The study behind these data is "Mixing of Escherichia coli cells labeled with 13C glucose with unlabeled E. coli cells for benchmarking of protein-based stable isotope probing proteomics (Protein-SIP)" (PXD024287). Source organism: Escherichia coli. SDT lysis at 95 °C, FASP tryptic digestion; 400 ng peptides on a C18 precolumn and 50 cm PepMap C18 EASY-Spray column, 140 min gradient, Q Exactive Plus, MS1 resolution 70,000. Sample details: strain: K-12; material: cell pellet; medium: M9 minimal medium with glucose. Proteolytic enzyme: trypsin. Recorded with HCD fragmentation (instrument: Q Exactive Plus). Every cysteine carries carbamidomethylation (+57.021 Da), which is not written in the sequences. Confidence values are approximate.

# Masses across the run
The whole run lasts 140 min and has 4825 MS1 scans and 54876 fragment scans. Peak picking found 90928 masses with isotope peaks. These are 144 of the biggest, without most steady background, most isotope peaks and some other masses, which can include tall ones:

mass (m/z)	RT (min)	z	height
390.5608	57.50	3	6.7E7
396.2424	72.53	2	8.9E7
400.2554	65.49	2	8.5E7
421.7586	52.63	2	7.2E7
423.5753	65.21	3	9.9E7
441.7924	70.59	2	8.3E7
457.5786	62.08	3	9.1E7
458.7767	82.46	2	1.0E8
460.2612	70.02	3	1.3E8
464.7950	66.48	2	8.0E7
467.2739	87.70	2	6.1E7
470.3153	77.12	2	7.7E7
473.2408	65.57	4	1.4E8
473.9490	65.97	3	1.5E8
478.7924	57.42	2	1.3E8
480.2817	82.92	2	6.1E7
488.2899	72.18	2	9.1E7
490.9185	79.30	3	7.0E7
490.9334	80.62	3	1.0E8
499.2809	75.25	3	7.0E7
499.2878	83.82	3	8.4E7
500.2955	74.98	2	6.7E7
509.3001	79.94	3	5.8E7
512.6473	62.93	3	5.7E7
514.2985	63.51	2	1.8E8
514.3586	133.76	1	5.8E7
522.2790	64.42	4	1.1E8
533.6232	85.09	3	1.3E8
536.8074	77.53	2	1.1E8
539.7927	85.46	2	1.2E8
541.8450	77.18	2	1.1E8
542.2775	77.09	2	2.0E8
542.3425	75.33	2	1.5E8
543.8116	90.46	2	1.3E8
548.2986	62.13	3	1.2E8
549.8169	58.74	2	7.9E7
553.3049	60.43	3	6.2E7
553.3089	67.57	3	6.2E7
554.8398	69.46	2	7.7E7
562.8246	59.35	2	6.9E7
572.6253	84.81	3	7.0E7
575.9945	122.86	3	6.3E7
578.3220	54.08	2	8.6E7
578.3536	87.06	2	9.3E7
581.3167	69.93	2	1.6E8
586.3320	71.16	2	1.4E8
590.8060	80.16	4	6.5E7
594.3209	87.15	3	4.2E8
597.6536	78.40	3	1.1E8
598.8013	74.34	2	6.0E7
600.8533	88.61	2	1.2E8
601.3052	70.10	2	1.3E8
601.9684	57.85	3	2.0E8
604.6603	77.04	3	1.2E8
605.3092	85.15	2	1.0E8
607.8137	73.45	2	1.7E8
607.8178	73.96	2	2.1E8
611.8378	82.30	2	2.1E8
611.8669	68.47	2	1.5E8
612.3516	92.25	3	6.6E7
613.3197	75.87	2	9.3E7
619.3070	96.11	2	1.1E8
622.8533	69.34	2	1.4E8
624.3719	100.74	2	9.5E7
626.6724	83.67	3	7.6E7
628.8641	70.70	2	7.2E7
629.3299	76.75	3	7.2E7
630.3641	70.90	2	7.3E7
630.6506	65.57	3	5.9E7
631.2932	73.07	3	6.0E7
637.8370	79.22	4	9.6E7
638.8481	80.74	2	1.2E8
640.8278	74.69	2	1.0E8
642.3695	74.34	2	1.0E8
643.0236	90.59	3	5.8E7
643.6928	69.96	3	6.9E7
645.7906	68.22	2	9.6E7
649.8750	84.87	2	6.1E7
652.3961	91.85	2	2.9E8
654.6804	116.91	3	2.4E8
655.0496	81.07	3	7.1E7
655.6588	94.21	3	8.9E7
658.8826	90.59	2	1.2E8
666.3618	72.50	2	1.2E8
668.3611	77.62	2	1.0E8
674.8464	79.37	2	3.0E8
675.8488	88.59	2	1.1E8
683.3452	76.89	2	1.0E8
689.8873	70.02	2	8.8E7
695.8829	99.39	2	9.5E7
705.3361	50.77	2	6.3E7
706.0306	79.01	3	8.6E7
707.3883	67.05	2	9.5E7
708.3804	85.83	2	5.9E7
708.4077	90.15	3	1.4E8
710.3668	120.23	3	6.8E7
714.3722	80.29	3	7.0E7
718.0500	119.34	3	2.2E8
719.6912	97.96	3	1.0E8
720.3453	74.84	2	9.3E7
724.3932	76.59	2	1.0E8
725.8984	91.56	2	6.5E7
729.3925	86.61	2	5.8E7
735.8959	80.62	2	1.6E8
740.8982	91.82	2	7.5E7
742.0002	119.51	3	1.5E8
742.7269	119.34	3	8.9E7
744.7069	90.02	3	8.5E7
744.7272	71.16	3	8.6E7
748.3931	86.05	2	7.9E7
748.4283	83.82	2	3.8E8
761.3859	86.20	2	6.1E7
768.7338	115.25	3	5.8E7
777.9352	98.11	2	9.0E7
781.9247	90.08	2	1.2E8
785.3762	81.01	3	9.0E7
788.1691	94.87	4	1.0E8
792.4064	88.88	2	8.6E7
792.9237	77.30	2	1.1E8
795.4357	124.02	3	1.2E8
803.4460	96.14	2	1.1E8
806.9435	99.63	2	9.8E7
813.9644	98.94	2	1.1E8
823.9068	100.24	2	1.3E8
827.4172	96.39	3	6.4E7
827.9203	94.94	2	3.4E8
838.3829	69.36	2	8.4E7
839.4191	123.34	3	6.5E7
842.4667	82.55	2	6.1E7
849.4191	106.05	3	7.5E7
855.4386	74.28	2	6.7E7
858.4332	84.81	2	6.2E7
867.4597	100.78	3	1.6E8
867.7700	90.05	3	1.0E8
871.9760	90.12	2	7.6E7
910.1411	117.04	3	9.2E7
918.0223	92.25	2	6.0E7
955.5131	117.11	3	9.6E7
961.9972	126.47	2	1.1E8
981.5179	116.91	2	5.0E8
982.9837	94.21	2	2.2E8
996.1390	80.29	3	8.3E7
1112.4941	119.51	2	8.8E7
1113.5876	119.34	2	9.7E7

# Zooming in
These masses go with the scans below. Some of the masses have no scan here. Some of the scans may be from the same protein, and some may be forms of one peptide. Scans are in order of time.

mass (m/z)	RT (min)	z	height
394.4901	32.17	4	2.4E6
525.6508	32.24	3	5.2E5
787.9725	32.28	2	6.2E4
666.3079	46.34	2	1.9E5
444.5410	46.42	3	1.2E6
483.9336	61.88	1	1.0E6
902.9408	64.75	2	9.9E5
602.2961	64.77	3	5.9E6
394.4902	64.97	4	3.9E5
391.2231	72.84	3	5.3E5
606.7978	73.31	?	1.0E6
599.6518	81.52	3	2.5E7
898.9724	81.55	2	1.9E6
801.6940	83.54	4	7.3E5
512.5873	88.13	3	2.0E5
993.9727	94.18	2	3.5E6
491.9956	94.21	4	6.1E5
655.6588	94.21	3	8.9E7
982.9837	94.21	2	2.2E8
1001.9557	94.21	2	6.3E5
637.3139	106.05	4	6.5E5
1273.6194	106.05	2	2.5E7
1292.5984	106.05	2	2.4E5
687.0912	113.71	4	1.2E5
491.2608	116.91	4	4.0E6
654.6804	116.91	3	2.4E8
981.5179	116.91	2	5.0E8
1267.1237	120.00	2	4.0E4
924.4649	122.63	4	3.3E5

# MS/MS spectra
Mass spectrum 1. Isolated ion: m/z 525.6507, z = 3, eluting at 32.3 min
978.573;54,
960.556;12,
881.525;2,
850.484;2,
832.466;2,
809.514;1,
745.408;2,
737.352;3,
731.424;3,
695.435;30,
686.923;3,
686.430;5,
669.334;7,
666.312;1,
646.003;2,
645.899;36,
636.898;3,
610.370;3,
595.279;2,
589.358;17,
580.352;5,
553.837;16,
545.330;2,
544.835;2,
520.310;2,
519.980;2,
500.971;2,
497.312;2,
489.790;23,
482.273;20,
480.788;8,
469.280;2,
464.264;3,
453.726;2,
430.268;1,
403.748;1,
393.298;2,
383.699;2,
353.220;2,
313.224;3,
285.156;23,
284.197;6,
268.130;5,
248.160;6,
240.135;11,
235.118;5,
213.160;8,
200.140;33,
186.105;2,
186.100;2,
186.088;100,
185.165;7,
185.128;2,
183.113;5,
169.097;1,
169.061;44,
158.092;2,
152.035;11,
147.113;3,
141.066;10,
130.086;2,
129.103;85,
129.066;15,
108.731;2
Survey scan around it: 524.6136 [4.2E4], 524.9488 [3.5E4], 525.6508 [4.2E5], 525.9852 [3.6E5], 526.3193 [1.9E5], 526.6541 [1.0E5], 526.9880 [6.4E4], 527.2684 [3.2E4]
Fragment ions: b2 186.088; y1-H2O 129.103; y9 978.573; b2-NH3 169.061; y12^2 645.899; int AK 200.140; y13^2 695.435; b3 285.156; y9^2 489.790; y4 482.273; y11^2 589.358; y10^2 553.837; y9-H2O 960.556; y9-H2O^2 480.788; int VL 213.160; int VL-CO 185.165; y2 248.160; int VLA 284.197; b6-NH3 580.352; b3-NH3 268.130; int PH 235.118; y13-H2O^2 686.430; y1 147.113; int LAK 313.224; y5 610.370; y13-NH3^2 686.923; y4-H2O 464.264; y12-H2O^2 636.898; y8 881.525; precursor-NH3^3 isotope 520.310; int LA 185.128; y6-H2O^2 353.220; y10-H2O^2 544.835; y10-NH3^2 545.330; b5 469.280; precursor-NH3^3 519.980; int PGTIK 497.312; y1-NH3 130.086; a2 158.092; y7-H2O^2 403.748
Sequences that fit: {"GQVLAKPGTIKPHTK": 0.99}

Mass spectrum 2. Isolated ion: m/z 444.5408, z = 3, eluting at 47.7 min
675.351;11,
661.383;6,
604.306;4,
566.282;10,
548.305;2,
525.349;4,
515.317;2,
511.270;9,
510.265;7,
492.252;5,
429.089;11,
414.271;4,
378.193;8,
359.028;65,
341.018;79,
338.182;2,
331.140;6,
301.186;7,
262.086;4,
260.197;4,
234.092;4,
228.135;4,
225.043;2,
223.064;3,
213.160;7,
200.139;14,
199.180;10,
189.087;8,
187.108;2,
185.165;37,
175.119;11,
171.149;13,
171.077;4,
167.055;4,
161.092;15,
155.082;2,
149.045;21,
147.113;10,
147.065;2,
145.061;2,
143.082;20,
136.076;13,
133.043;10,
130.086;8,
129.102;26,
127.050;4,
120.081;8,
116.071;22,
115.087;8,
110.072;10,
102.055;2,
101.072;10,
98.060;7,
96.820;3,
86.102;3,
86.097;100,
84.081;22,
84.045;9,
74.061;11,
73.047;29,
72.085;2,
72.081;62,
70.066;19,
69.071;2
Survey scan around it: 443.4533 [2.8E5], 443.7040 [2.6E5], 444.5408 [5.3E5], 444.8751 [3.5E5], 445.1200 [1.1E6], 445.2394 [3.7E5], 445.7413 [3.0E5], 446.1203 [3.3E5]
Fragment ions: imm V 72.081; y1-H2O 129.102; imm K-NH3 84.081; a2 161.092; y1^2 74.061; imm C(cam) 133.043; y1 147.113; imm E-H2O 84.045; b2 189.087; y1-NH3 130.086; imm F 120.081; y8^2 492.252; b2-H2O 171.077; imm E 102.055
Sequences that fit: {"STCTGVEM[+15.9949]FRK": 0.90}

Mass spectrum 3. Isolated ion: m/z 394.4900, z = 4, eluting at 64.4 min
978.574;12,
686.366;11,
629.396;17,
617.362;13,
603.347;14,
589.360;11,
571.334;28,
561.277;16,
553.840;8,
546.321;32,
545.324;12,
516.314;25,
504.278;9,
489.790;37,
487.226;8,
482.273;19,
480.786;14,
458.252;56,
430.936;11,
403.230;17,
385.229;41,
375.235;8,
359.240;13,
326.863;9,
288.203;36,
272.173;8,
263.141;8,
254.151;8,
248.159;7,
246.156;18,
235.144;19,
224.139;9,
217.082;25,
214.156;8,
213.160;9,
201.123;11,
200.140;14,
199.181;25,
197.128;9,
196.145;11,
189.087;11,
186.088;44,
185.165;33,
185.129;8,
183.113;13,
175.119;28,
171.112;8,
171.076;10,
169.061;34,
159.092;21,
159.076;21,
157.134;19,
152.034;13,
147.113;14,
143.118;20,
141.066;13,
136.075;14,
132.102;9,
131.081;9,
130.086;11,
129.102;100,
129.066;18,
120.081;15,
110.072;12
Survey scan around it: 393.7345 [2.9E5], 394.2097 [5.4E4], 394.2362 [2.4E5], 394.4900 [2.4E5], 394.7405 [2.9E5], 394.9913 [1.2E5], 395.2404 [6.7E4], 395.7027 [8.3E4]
Same neutral mass as scan 1, in a different charge state, but 32 min later. Shared peaks include that scan's b2, y1, y2, y4, y9, y9^2, y10^2 and y11^2.
Fragment ions: y1-H2O 129.102; b2 186.088; y9^2 489.790; b2-NH3 169.061; y4 482.273; y9-H2O^2 480.786; y1 147.113; y9 978.574; y10-NH3^2 545.324; imm H 110.072; y11^2 589.360; y1-NH3 130.086; y12^3 430.936; y9^3 326.863; y10^2 553.840; y2 248.159
Sequences that fit: {"GQVLAKPGTIKPHTK": 0.99}

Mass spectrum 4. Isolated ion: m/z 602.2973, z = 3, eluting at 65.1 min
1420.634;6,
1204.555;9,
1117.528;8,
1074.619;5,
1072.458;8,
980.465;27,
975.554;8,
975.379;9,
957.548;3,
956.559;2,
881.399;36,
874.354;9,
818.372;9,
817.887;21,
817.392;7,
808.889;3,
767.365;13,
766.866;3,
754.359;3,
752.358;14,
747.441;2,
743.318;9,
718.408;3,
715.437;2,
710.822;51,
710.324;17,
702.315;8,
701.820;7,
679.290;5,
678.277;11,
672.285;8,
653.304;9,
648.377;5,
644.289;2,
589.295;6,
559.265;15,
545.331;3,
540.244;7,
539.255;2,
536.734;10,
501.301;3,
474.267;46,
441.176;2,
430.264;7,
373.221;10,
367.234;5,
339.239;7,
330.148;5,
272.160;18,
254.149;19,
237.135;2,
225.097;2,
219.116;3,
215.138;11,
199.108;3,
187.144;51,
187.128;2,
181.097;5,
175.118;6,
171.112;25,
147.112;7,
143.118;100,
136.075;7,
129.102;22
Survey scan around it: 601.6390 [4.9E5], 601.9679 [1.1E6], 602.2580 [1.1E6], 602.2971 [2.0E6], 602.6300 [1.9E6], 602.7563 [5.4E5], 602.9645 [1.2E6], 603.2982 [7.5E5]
Fragment ions: a2 143.118; int IT-CO 187.144; y12^2 710.822; y4 474.267; y7 881.399; y8 980.465; b2 171.112; y14^2 817.887; b3-H2O 254.149; b3 272.160; y9^2 559.265; y6 752.358; y13^2 767.365; int IT 215.138; y3 373.221; y11^2 653.304; y10 1204.555; y9 1117.528; y12-NH3^2 702.315; imm Y 136.075; y12-H2O^2 701.820; y12 1420.634; y5 589.295; y1 175.118; b4-H2O 367.234; int TP-H2O 181.097; int TP 199.108; y14-H2O^2 808.889; int HV 237.135; int N[+0.9840]TSH 441.176; int SH 225.097
Sequences that fit: {"GITIN[+0.9840]TSHVEYDTPTR": 0.99}

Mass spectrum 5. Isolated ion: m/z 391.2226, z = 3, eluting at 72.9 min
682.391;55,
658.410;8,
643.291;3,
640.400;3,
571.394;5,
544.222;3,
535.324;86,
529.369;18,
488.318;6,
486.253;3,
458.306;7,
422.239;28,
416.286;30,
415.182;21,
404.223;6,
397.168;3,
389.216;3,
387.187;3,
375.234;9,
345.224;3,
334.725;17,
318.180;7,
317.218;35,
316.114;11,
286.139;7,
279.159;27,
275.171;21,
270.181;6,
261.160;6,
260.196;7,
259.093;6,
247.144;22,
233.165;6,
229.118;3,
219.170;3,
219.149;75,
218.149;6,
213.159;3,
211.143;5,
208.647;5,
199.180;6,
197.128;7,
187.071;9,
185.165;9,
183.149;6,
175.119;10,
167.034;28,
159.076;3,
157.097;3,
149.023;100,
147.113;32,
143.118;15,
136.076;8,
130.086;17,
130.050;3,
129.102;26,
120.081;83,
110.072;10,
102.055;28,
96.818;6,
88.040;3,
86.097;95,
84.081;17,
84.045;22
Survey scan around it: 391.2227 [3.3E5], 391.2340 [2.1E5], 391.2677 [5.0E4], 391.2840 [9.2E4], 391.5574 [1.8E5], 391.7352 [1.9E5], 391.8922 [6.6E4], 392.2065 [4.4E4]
Fragment ions: imm L/I 86.097; y3 317.218; y1 147.113; y4 416.286; imm E 102.055; a2 129.102; imm E-H2O 84.045; b4 415.182; y5 529.369; imm K-NH3 84.081; y1-NH3 130.086; int GEE 316.114; y6 658.410; b3 286.139; y2 260.196; int IVG 270.181; y4^2 208.647; y6-H2O 640.400; a4 387.187; b2 157.097; b4-H2O 397.168; b6 643.291
Sequences that fit: {"VGEEVEIVGIK": 0.99}
Likely also present: VFLFGAK (2+), giving y2 218.149; b2 247.144; y3 275.171; y4 422.239; y5 535.324; y6 682.391

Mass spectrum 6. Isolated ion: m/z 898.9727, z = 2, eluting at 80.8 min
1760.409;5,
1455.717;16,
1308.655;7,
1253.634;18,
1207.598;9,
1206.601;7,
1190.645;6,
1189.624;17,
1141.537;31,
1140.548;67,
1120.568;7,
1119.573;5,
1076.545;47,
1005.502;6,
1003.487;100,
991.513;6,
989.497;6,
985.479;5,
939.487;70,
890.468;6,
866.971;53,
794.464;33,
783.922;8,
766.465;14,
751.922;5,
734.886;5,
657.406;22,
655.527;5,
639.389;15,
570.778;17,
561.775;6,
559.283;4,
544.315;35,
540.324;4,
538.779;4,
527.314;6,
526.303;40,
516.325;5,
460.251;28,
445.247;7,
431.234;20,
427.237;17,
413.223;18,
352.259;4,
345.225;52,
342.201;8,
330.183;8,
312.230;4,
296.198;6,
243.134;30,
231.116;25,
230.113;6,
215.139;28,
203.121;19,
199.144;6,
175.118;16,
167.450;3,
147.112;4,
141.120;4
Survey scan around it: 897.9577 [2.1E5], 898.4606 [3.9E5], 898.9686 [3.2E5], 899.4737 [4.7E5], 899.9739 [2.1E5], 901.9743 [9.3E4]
Fragment ions: y9 1003.487; y9-CH4SO 939.487; y10 1140.548; precursor-CH4SO^2 866.971; y3 345.225; y10-CH4SO 1076.545; b5-H2O 526.303; b5 544.315; b7 794.464; y4 460.251; int TL 215.139; b2 231.116; b6 657.406; b4 431.234; a2 203.121; y11 1253.634; b4-H2O 413.223; y10^2 570.778; y1 175.118; b6-H2O 639.389; a7 766.465; y14^2 783.922; b3 330.183; int VV 199.144; precursor-NH3^2 890.468; y10-H2O^2 561.775; a5 516.325; y9-H2O 985.479; y14-CH4SO^2 751.922; y10-CH4SO^2 538.779
Sequences that fit: {"MVVTLIHPIAM[+15.9949]DDGLR": 0.99}

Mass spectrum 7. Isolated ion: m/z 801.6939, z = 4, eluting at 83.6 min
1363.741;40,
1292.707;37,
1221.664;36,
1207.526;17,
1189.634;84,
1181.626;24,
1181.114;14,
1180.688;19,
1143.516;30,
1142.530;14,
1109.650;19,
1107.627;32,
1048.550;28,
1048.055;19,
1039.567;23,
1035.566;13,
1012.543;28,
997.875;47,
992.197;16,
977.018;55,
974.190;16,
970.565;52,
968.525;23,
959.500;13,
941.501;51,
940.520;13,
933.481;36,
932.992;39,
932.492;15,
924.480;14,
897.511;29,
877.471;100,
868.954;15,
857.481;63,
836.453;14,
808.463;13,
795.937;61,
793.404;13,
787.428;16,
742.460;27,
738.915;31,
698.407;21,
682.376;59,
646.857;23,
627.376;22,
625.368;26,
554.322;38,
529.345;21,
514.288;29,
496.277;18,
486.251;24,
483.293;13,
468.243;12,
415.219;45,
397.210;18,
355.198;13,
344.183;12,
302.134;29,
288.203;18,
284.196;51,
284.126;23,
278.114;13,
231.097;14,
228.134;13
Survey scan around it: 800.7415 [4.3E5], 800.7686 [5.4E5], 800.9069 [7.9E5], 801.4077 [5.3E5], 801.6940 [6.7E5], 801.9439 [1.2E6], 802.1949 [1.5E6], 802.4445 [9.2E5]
Fragment ions: y15^2 877.471; y22^2 1189.634; y7 857.481; y14^2 795.937; y12^2 682.376; y17^2 977.018; y8 970.565; b3 284.196; y16^2 941.501; y28^3 997.875; int LATE 415.219; y12 1363.741; y16-NH3^2 932.992; y9^2 554.322; y11 1292.707; y10 1221.664; y9 1107.627; y13^2 738.915; b5 514.288; int ATE 302.134; y18^2 1012.543; y19^2 isotope 1048.550; y6 742.460; y22-NH3^2 isotope 1181.626; int ATE-H2O 284.126; y11^2 646.857; b6 627.376; y4 529.345; b7 698.407; y19^2 1048.055; b11 1109.650; b12 1180.688; b5-H2O 496.277; y2 288.203; y27^3 974.190; y14-NH3^2 787.428; y15-NH3^2 868.954; y16-H2O^2 932.492; y22-NH3^2 1181.114; int TE 231.097; int NI 228.134; int PSVA 355.198; y29^3 1035.566; y26^3 940.520; int YN 278.114; int TEI 344.183
Sequences that fit: {"VLATEIAKPSVAAAQYNIAANHIDNVQIIR": 0.99}

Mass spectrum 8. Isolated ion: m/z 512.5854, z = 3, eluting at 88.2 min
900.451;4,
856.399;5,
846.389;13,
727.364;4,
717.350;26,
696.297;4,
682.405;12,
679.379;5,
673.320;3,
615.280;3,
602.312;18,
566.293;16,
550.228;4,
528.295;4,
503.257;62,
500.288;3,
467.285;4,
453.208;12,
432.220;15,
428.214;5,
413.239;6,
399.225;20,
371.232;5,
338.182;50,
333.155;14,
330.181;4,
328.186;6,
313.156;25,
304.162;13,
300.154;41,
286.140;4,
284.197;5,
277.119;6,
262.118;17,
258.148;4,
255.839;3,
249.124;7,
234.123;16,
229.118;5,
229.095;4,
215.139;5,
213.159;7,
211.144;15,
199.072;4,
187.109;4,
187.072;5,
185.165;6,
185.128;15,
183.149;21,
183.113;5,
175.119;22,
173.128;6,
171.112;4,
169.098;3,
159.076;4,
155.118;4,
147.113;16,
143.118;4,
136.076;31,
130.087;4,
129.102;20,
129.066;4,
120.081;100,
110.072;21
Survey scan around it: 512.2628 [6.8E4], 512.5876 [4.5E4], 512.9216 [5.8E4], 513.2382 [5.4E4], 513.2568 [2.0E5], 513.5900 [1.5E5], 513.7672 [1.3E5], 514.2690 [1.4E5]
Fragment ions: imm F 120.081; y4 503.257; y6 717.350; y1 175.119; b2 262.118; a2 234.123; y3 432.220; b3 333.155; y7 846.389; y2 304.162; int VAQE 428.214; int DVA 286.140
Sequences that fit: {"NFAPIFEDVAQER": 0.99}

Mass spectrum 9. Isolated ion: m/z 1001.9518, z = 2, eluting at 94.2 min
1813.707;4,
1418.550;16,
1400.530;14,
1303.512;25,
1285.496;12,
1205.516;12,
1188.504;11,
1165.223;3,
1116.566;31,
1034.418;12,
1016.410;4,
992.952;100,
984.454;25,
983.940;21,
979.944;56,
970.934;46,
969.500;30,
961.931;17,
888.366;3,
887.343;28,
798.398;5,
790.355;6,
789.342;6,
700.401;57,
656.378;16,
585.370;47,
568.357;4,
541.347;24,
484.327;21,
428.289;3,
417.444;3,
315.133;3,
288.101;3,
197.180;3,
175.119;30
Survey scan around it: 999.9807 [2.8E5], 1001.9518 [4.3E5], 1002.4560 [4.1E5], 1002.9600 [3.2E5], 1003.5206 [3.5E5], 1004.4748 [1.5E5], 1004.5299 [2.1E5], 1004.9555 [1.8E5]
Fragment ions: precursor-H2O^2 992.952; y6 700.401; y5 585.370; y10 1116.566; y1 175.119; y9 969.500; b7 887.343; b11 1303.512; y4 484.327; b12 1418.550; b12-H2O 1400.530; b11-H2O 1285.496; b8 1034.418; b10 1188.504; y7-NH3 798.398; b8-H2O 1016.410
Sequences that fit: {"ELLSQYDFPGDDTPIVR with a calcium ion in place of two protons (+37.947 Da); the site is not settled": 0.40}

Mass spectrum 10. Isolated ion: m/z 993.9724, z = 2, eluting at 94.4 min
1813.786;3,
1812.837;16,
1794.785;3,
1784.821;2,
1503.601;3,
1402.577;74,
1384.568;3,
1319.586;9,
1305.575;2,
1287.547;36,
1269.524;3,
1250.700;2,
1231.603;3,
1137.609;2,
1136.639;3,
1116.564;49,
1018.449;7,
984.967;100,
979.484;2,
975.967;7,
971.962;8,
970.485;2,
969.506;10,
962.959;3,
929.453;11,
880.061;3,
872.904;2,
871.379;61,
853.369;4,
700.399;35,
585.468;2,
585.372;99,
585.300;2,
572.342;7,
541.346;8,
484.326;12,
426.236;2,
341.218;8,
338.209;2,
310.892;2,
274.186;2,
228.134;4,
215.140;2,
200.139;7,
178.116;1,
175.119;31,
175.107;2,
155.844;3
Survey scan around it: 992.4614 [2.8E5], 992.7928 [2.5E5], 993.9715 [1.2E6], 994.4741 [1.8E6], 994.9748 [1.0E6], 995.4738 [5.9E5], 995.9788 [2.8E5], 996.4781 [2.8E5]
Fragment ions: none
Sequences that fit: unknown

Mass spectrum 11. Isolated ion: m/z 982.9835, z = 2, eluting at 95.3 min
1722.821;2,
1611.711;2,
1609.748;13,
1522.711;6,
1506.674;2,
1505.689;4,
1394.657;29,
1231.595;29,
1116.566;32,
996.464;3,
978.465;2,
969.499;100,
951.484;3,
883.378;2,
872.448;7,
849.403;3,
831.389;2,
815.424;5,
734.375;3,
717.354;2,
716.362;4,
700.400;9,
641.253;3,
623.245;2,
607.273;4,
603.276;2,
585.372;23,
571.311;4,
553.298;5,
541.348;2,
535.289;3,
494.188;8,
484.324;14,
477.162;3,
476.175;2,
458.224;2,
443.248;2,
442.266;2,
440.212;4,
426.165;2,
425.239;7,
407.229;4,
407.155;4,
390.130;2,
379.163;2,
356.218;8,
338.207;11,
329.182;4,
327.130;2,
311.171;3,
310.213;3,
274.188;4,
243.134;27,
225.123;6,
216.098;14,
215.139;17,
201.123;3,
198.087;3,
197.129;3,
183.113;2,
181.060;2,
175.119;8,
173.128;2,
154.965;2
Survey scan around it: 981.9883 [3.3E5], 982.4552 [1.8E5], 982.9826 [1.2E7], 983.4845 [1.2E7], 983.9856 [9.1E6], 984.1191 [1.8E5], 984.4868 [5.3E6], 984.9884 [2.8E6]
Fragment ions: y9 969.499; y10 1116.566; y12 1394.657; y11 1231.595; b2 243.134; y5 585.372; a2 215.139; y4 484.324; int SQ 216.098; y14 1609.748; b3-H2O 338.207; y6 700.400; b3 356.218; y1 175.119; int SQYD 494.188; b4-H2O 425.239; y8 872.448; y13 1522.711; b2-H2O 225.123; b5-H2O 553.298; y7 815.424; b6-H2O 716.362; int LSQ 329.182; y2 274.188; y13-NH3 1505.689; int QYD 407.155; b5 571.311; b8 996.464; int SQ-H2O 198.087; int LSQ-H2O 311.171; int LS 201.123; b7 849.403; b6 734.375; int PIV 310.213; y9-H2O 951.484; b4 443.248; int LS-H2O 183.113; int LLSQ 442.266; b8-H2O 978.465; int SQY 379.163; b7-H2O 831.389; y15 1722.821; int YDF 426.165; int LS-CO 173.128
Sequences that fit: {"ELLSQYDFPGDDTPIVR": 0.99}

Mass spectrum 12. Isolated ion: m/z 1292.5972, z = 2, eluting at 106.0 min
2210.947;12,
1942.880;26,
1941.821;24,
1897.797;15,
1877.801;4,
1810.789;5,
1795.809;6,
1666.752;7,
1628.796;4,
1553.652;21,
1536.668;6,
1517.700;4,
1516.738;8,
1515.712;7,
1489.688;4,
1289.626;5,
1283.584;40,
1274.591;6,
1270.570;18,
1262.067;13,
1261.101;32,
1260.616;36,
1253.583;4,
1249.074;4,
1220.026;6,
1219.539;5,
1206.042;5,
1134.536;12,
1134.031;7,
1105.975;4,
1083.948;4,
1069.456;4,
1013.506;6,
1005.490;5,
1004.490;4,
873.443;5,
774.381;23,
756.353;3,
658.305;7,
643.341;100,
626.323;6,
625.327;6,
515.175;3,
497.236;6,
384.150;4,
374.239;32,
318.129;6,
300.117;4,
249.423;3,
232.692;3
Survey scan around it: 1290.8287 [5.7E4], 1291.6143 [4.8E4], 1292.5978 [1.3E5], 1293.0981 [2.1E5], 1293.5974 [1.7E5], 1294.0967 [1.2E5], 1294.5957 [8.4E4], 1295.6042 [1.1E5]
Fragment ions: y6 643.341; precursor-H2O^2 1283.584; y3 374.239; y7 774.381; y21^2 isotope 1134.536; b21 2210.947; y14 1515.712; b7-H2O 658.305; y21^2 1134.031; b3 318.129; y6-H2O 625.327; int PGDNI 497.236; y12 1289.626; y9 isotope 1005.490; y8 873.443; b17 1810.789; b3-H2O 300.117; y9 1004.490; y15 1628.796; int PGDN 384.150
Sequences that fit: {"TTDVTGTIELPEGVEMVMPGDNIK + a calcium ion in place of two protons (+37.947 Da) (site open)": 0.40}

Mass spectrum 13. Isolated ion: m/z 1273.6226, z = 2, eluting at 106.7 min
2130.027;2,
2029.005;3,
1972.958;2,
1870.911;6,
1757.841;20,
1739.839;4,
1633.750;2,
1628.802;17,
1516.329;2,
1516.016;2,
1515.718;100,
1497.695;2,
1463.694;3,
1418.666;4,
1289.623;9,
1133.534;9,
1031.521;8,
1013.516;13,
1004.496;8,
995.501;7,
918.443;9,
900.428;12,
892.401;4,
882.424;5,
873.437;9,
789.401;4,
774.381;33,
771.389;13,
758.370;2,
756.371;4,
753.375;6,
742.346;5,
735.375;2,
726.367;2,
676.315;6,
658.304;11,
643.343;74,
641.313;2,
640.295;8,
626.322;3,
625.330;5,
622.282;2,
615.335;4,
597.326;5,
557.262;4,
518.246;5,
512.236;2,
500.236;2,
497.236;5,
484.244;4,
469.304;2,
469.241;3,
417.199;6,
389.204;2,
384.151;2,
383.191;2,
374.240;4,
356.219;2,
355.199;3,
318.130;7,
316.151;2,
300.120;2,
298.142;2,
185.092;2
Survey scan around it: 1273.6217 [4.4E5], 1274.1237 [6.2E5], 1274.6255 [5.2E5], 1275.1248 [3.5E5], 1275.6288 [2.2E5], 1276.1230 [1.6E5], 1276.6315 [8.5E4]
Fragment ions: y14 1515.718; y6 643.343; y7 774.381; y16 1757.841; y15 1628.802; b10-H2O 1013.516; b8-H2O 771.389; b9-H2O 900.428; b7-H2O 658.304; y10 1133.534; b9 918.443; y12 1289.623; b10 1031.521; y9 1004.496; b3 318.130; b7 676.315; y17 1870.911; b4 417.199; int PGDNI 497.236; y6-H2O 625.330; b5 518.246; y7-H2O 756.371; y13 1418.666; b6-H2O 557.262; y16-H2O 1739.839; b8 789.401; y3 374.240; y6-NH3 626.322; y19 2029.005; int PEGVE 512.236; int IEL 356.219; int PEGV 383.191; b3-H2O 300.120; b5-H2O 500.236; a4 389.204; y20 2130.027; b2-H2O 185.092; int TDV-H2O 298.142; y14-H2O 1497.695; int PGDN 384.151; int TDV 316.151; y14^2 758.370
Sequences that fit: {"TTDVTGTIELPEGVEMVMPGDNIK": 0.99}

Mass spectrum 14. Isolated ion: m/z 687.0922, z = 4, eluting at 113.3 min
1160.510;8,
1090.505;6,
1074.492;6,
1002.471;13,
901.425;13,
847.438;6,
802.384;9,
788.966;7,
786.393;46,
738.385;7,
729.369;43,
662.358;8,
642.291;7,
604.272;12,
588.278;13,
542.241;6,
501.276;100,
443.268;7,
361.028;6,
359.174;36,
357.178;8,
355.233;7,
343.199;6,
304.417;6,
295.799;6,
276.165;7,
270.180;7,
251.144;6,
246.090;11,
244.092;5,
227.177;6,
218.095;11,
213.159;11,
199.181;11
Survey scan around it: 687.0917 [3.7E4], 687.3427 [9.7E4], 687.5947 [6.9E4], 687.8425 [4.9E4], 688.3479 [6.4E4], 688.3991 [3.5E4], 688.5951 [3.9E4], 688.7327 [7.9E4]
Fragment ions: y4 501.276; y7 786.393; y6 729.369; b3 359.174; b6 588.278; y8 901.425; y9 1002.471; a2 218.095; b2 246.090; int IL-CO 199.181; int LV 213.159; int DGAI 357.178; b7-NH3 642.291; y2 276.165; int GAIL 355.233; int VVA 270.180; int ITGA 343.199; y4^2 251.144; int IL 227.177; int DGA 244.092
Sequences that fit: {"NMITGAAQM[+15.9949]DGAILVVAATDGPMPQTR": 0.90}

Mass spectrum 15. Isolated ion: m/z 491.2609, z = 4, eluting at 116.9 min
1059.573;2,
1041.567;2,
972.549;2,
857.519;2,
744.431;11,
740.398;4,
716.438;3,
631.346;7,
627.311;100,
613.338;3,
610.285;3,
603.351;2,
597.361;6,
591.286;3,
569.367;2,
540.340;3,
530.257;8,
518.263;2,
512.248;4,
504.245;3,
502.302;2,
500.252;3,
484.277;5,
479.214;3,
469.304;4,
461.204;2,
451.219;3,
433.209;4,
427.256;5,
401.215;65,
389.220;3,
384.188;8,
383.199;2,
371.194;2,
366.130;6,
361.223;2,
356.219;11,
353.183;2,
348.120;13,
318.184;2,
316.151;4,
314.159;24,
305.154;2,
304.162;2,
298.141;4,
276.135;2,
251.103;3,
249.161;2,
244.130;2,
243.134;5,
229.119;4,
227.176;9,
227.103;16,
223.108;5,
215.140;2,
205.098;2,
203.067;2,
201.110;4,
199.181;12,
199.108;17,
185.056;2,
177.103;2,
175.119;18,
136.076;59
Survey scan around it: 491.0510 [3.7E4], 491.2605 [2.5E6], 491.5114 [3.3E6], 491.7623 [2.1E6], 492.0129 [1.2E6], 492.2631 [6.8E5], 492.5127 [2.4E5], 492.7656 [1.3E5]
Fragment ions: y5 627.311; y3 401.215; imm Y 136.076; y5^2 314.159; y1 175.119; int PE-CO 199.108; int PE 227.103; int DSY-H2O 348.120; a2 199.181; b7 744.431; b3 356.219; b2 227.176; y3-NH3 384.188; y4 530.257; int DSY 366.130; b6 597.361; int LE 243.134; int LELA 427.256; int SY-CO 223.108; int GFLD 433.209; y6 740.398; b4 469.304; int LD 229.119; int LDS-H2O 298.141; y3^2 201.110; int LDS 316.151; y4-H2O 512.248; int SY 251.103; int LAGF 389.220; int LDSY 479.214; a7 716.438; b5 540.340; y5-NH3 610.285; a6 569.367; int GF-CO 177.103; int GFL 318.184; b10-H2O 1041.567; int GF 205.098; y5-H2O^2 305.154; y2 304.162; b8 857.519; int ELAG 371.194; b9 972.549; int DS 203.067; int AGF 276.135; b10 1059.573; int DS-H2O 185.056; int LE-CO 215.140
Sequences that fit: {"ILELAGFLDSYIPEPER": 0.99}

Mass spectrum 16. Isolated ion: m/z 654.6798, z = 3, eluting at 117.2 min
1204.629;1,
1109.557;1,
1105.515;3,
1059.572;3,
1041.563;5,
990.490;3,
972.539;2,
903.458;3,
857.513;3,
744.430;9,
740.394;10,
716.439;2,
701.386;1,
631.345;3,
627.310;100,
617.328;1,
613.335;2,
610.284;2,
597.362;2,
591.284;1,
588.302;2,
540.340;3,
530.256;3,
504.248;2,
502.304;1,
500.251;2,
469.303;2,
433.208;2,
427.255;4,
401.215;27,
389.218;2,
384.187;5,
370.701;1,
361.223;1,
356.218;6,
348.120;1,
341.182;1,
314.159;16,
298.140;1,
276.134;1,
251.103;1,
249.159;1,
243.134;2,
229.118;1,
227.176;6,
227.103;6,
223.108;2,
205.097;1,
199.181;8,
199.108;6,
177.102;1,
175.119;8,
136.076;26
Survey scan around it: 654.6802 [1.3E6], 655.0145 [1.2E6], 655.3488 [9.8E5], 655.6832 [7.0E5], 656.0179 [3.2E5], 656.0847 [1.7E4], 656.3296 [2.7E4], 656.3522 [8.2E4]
Same neutral mass as scan 15, at another charge and at about the same time. Recurring here: scan 15's b9, b10, y1, y3, y4, y5, y5^2 and y6.
Fragment ions: y5 627.310; y3 401.215; imm Y 136.076; y5^2 314.159; y6 740.394; b7 744.430; a2 199.181; y1 175.119; b2 227.176; b3 356.218; int PE 227.103; int PE-CO 199.108; y3-NH3 384.187; b10-H2O 1041.563; int LELA 427.255; y9 1105.515; y4 530.256; b10 1059.572; b8 857.513; b5 540.340; y7 903.458; y8 990.490; int LE 243.134; b9 972.539; y5-NH3 610.284; b6 597.362; int LAGF 389.218; int SY-CO 223.108; int GFLD 433.208; a7 716.439; b4 469.303; y6^2 370.701; b11-H2O 1204.629; int LD 229.118; int AGF 276.134; int SY 251.103; int GF-CO 177.102; int GF 205.097
Sequences that fit: {"ILELAGFLDSYIPEPER": 0.99}

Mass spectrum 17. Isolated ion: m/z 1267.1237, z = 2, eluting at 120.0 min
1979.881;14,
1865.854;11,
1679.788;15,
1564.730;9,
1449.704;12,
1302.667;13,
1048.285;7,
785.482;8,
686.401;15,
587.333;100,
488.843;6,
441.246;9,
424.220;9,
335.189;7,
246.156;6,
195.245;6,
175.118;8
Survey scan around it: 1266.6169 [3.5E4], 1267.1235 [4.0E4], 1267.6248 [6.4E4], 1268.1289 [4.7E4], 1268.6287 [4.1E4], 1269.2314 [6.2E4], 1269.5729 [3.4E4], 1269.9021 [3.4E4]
Fragment ions: y5 587.333; y6 686.401; y15 1679.788; y12 1302.667; y16 1865.854; b5 441.246; b5-NH3 424.220; y1 175.118; y2 246.156
Sequences that fit: {"AAGIQINWDDFSDLSDVVPLMAR": 0.90}

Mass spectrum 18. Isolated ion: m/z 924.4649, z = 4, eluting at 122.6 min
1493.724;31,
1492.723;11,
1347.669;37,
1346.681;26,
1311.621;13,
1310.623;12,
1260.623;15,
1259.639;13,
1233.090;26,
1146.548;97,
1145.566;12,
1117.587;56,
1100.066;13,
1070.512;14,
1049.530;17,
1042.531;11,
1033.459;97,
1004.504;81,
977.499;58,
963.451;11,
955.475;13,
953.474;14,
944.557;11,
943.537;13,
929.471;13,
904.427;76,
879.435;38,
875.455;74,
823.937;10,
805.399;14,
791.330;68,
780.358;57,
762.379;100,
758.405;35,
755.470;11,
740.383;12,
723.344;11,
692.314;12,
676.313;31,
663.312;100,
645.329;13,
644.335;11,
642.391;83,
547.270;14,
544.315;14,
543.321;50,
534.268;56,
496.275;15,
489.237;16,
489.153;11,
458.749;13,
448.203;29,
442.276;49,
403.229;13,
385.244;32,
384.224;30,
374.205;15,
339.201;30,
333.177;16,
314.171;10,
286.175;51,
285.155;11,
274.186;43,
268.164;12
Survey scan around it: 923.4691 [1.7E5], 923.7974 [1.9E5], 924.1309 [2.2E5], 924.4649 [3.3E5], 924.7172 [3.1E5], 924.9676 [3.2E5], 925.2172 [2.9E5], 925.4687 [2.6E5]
Fragment ions: y6 762.379; y5 663.312; y8 1004.504; y7 875.455; y4 534.268; y9 1117.587; y2 274.186; b4 384.224; b21^2 1233.090; int PYI 374.205; y3 403.229; b3 285.155; b6 644.335
Sequences that fit: {"QVGVPYIIVFLNKCDMVDDEELLELVEMEVR": 0.90}

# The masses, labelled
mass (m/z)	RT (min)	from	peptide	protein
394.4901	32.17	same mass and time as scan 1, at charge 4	GQVLAKPGTIKPHTK	tufA
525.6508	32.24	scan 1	GQVLAKPGTIKPHTK	tufA
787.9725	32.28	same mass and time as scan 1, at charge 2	GQVLAKPGTIKPHTK	tufA
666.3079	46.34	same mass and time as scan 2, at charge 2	STCTGVEM[+15.9949]FRK	tufA
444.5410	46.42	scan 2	STCTGVEM[+15.9949]FRK	tufA
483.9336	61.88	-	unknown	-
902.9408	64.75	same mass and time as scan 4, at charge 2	GITIN[+0.9840]TSHVEYDTPTR	tufA
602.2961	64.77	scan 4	GITIN[+0.9840]TSHVEYDTPTR	tufA
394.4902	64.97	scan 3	GQVLAKPGTIKPHTK	tufA
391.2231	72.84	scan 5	VGEEVEIVGIK	tufA
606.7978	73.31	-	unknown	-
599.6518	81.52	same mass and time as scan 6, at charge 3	MVVTLIHPIAM[+15.9949]DDGLR	tufA
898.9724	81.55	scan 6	MVVTLIHPIAM[+15.9949]DDGLR	tufA
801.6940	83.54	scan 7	VLATEIAKPSVAAAQYNIAANHIDNVQIIR	trmA
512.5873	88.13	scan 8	NFAPIFEDVAQER	trxC
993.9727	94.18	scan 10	unknown	-
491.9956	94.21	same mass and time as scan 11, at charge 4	ELLSQYDFPGDDTPIVR	tufA
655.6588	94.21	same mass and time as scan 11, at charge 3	ELLSQYDFPGDDTPIVR	tufA
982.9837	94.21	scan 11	ELLSQYDFPGDDTPIVR	tufA
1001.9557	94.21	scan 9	ELLSQYDFPGDDTPIVR, carrying a calcium ion in place of two protons (+37.947 Da) at an undetermined site (only a guess)	tufA, if the peptide is right
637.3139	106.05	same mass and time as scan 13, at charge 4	TTDVTGTIELPEGVEMVMPGDNIK	tufA
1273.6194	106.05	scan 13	TTDVTGTIELPEGVEMVMPGDNIK	tufA
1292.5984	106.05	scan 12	TTDVTGTIELPEGVEMVMPGDNIK + a calcium ion in place of two protons (+37.947 Da) (site open) (only a guess)	tufA, if the peptide is right
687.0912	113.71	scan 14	NMITGAAQM[+15.9949]DGAILVVAATDGPMPQTR	tufA
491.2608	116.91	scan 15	ILELAGFLDSYIPEPER	tufA
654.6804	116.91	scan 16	ILELAGFLDSYIPEPER	tufA
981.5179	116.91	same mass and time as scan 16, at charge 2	ILELAGFLDSYIPEPER	tufA
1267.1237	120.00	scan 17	AAGIQINWDDFSDLSDVVPLMAR	edd
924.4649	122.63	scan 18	QVGVPYIIVFLNKCDMVDDEELLELVEMEVR	tufA

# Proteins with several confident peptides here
- Scans 1, 2, 3, 4, 5, 6, 11, 13, 14, 15, 16 and 18: 10 peptides of Elongation factor Tu (tufA, P0A6N3). These scans cover residues 60-75, 91-117, 125-172, 189-205, 239-249, 254-264, 290-304 and 335-374 of its 394 residues. Scans 9 and 12 may belong here too.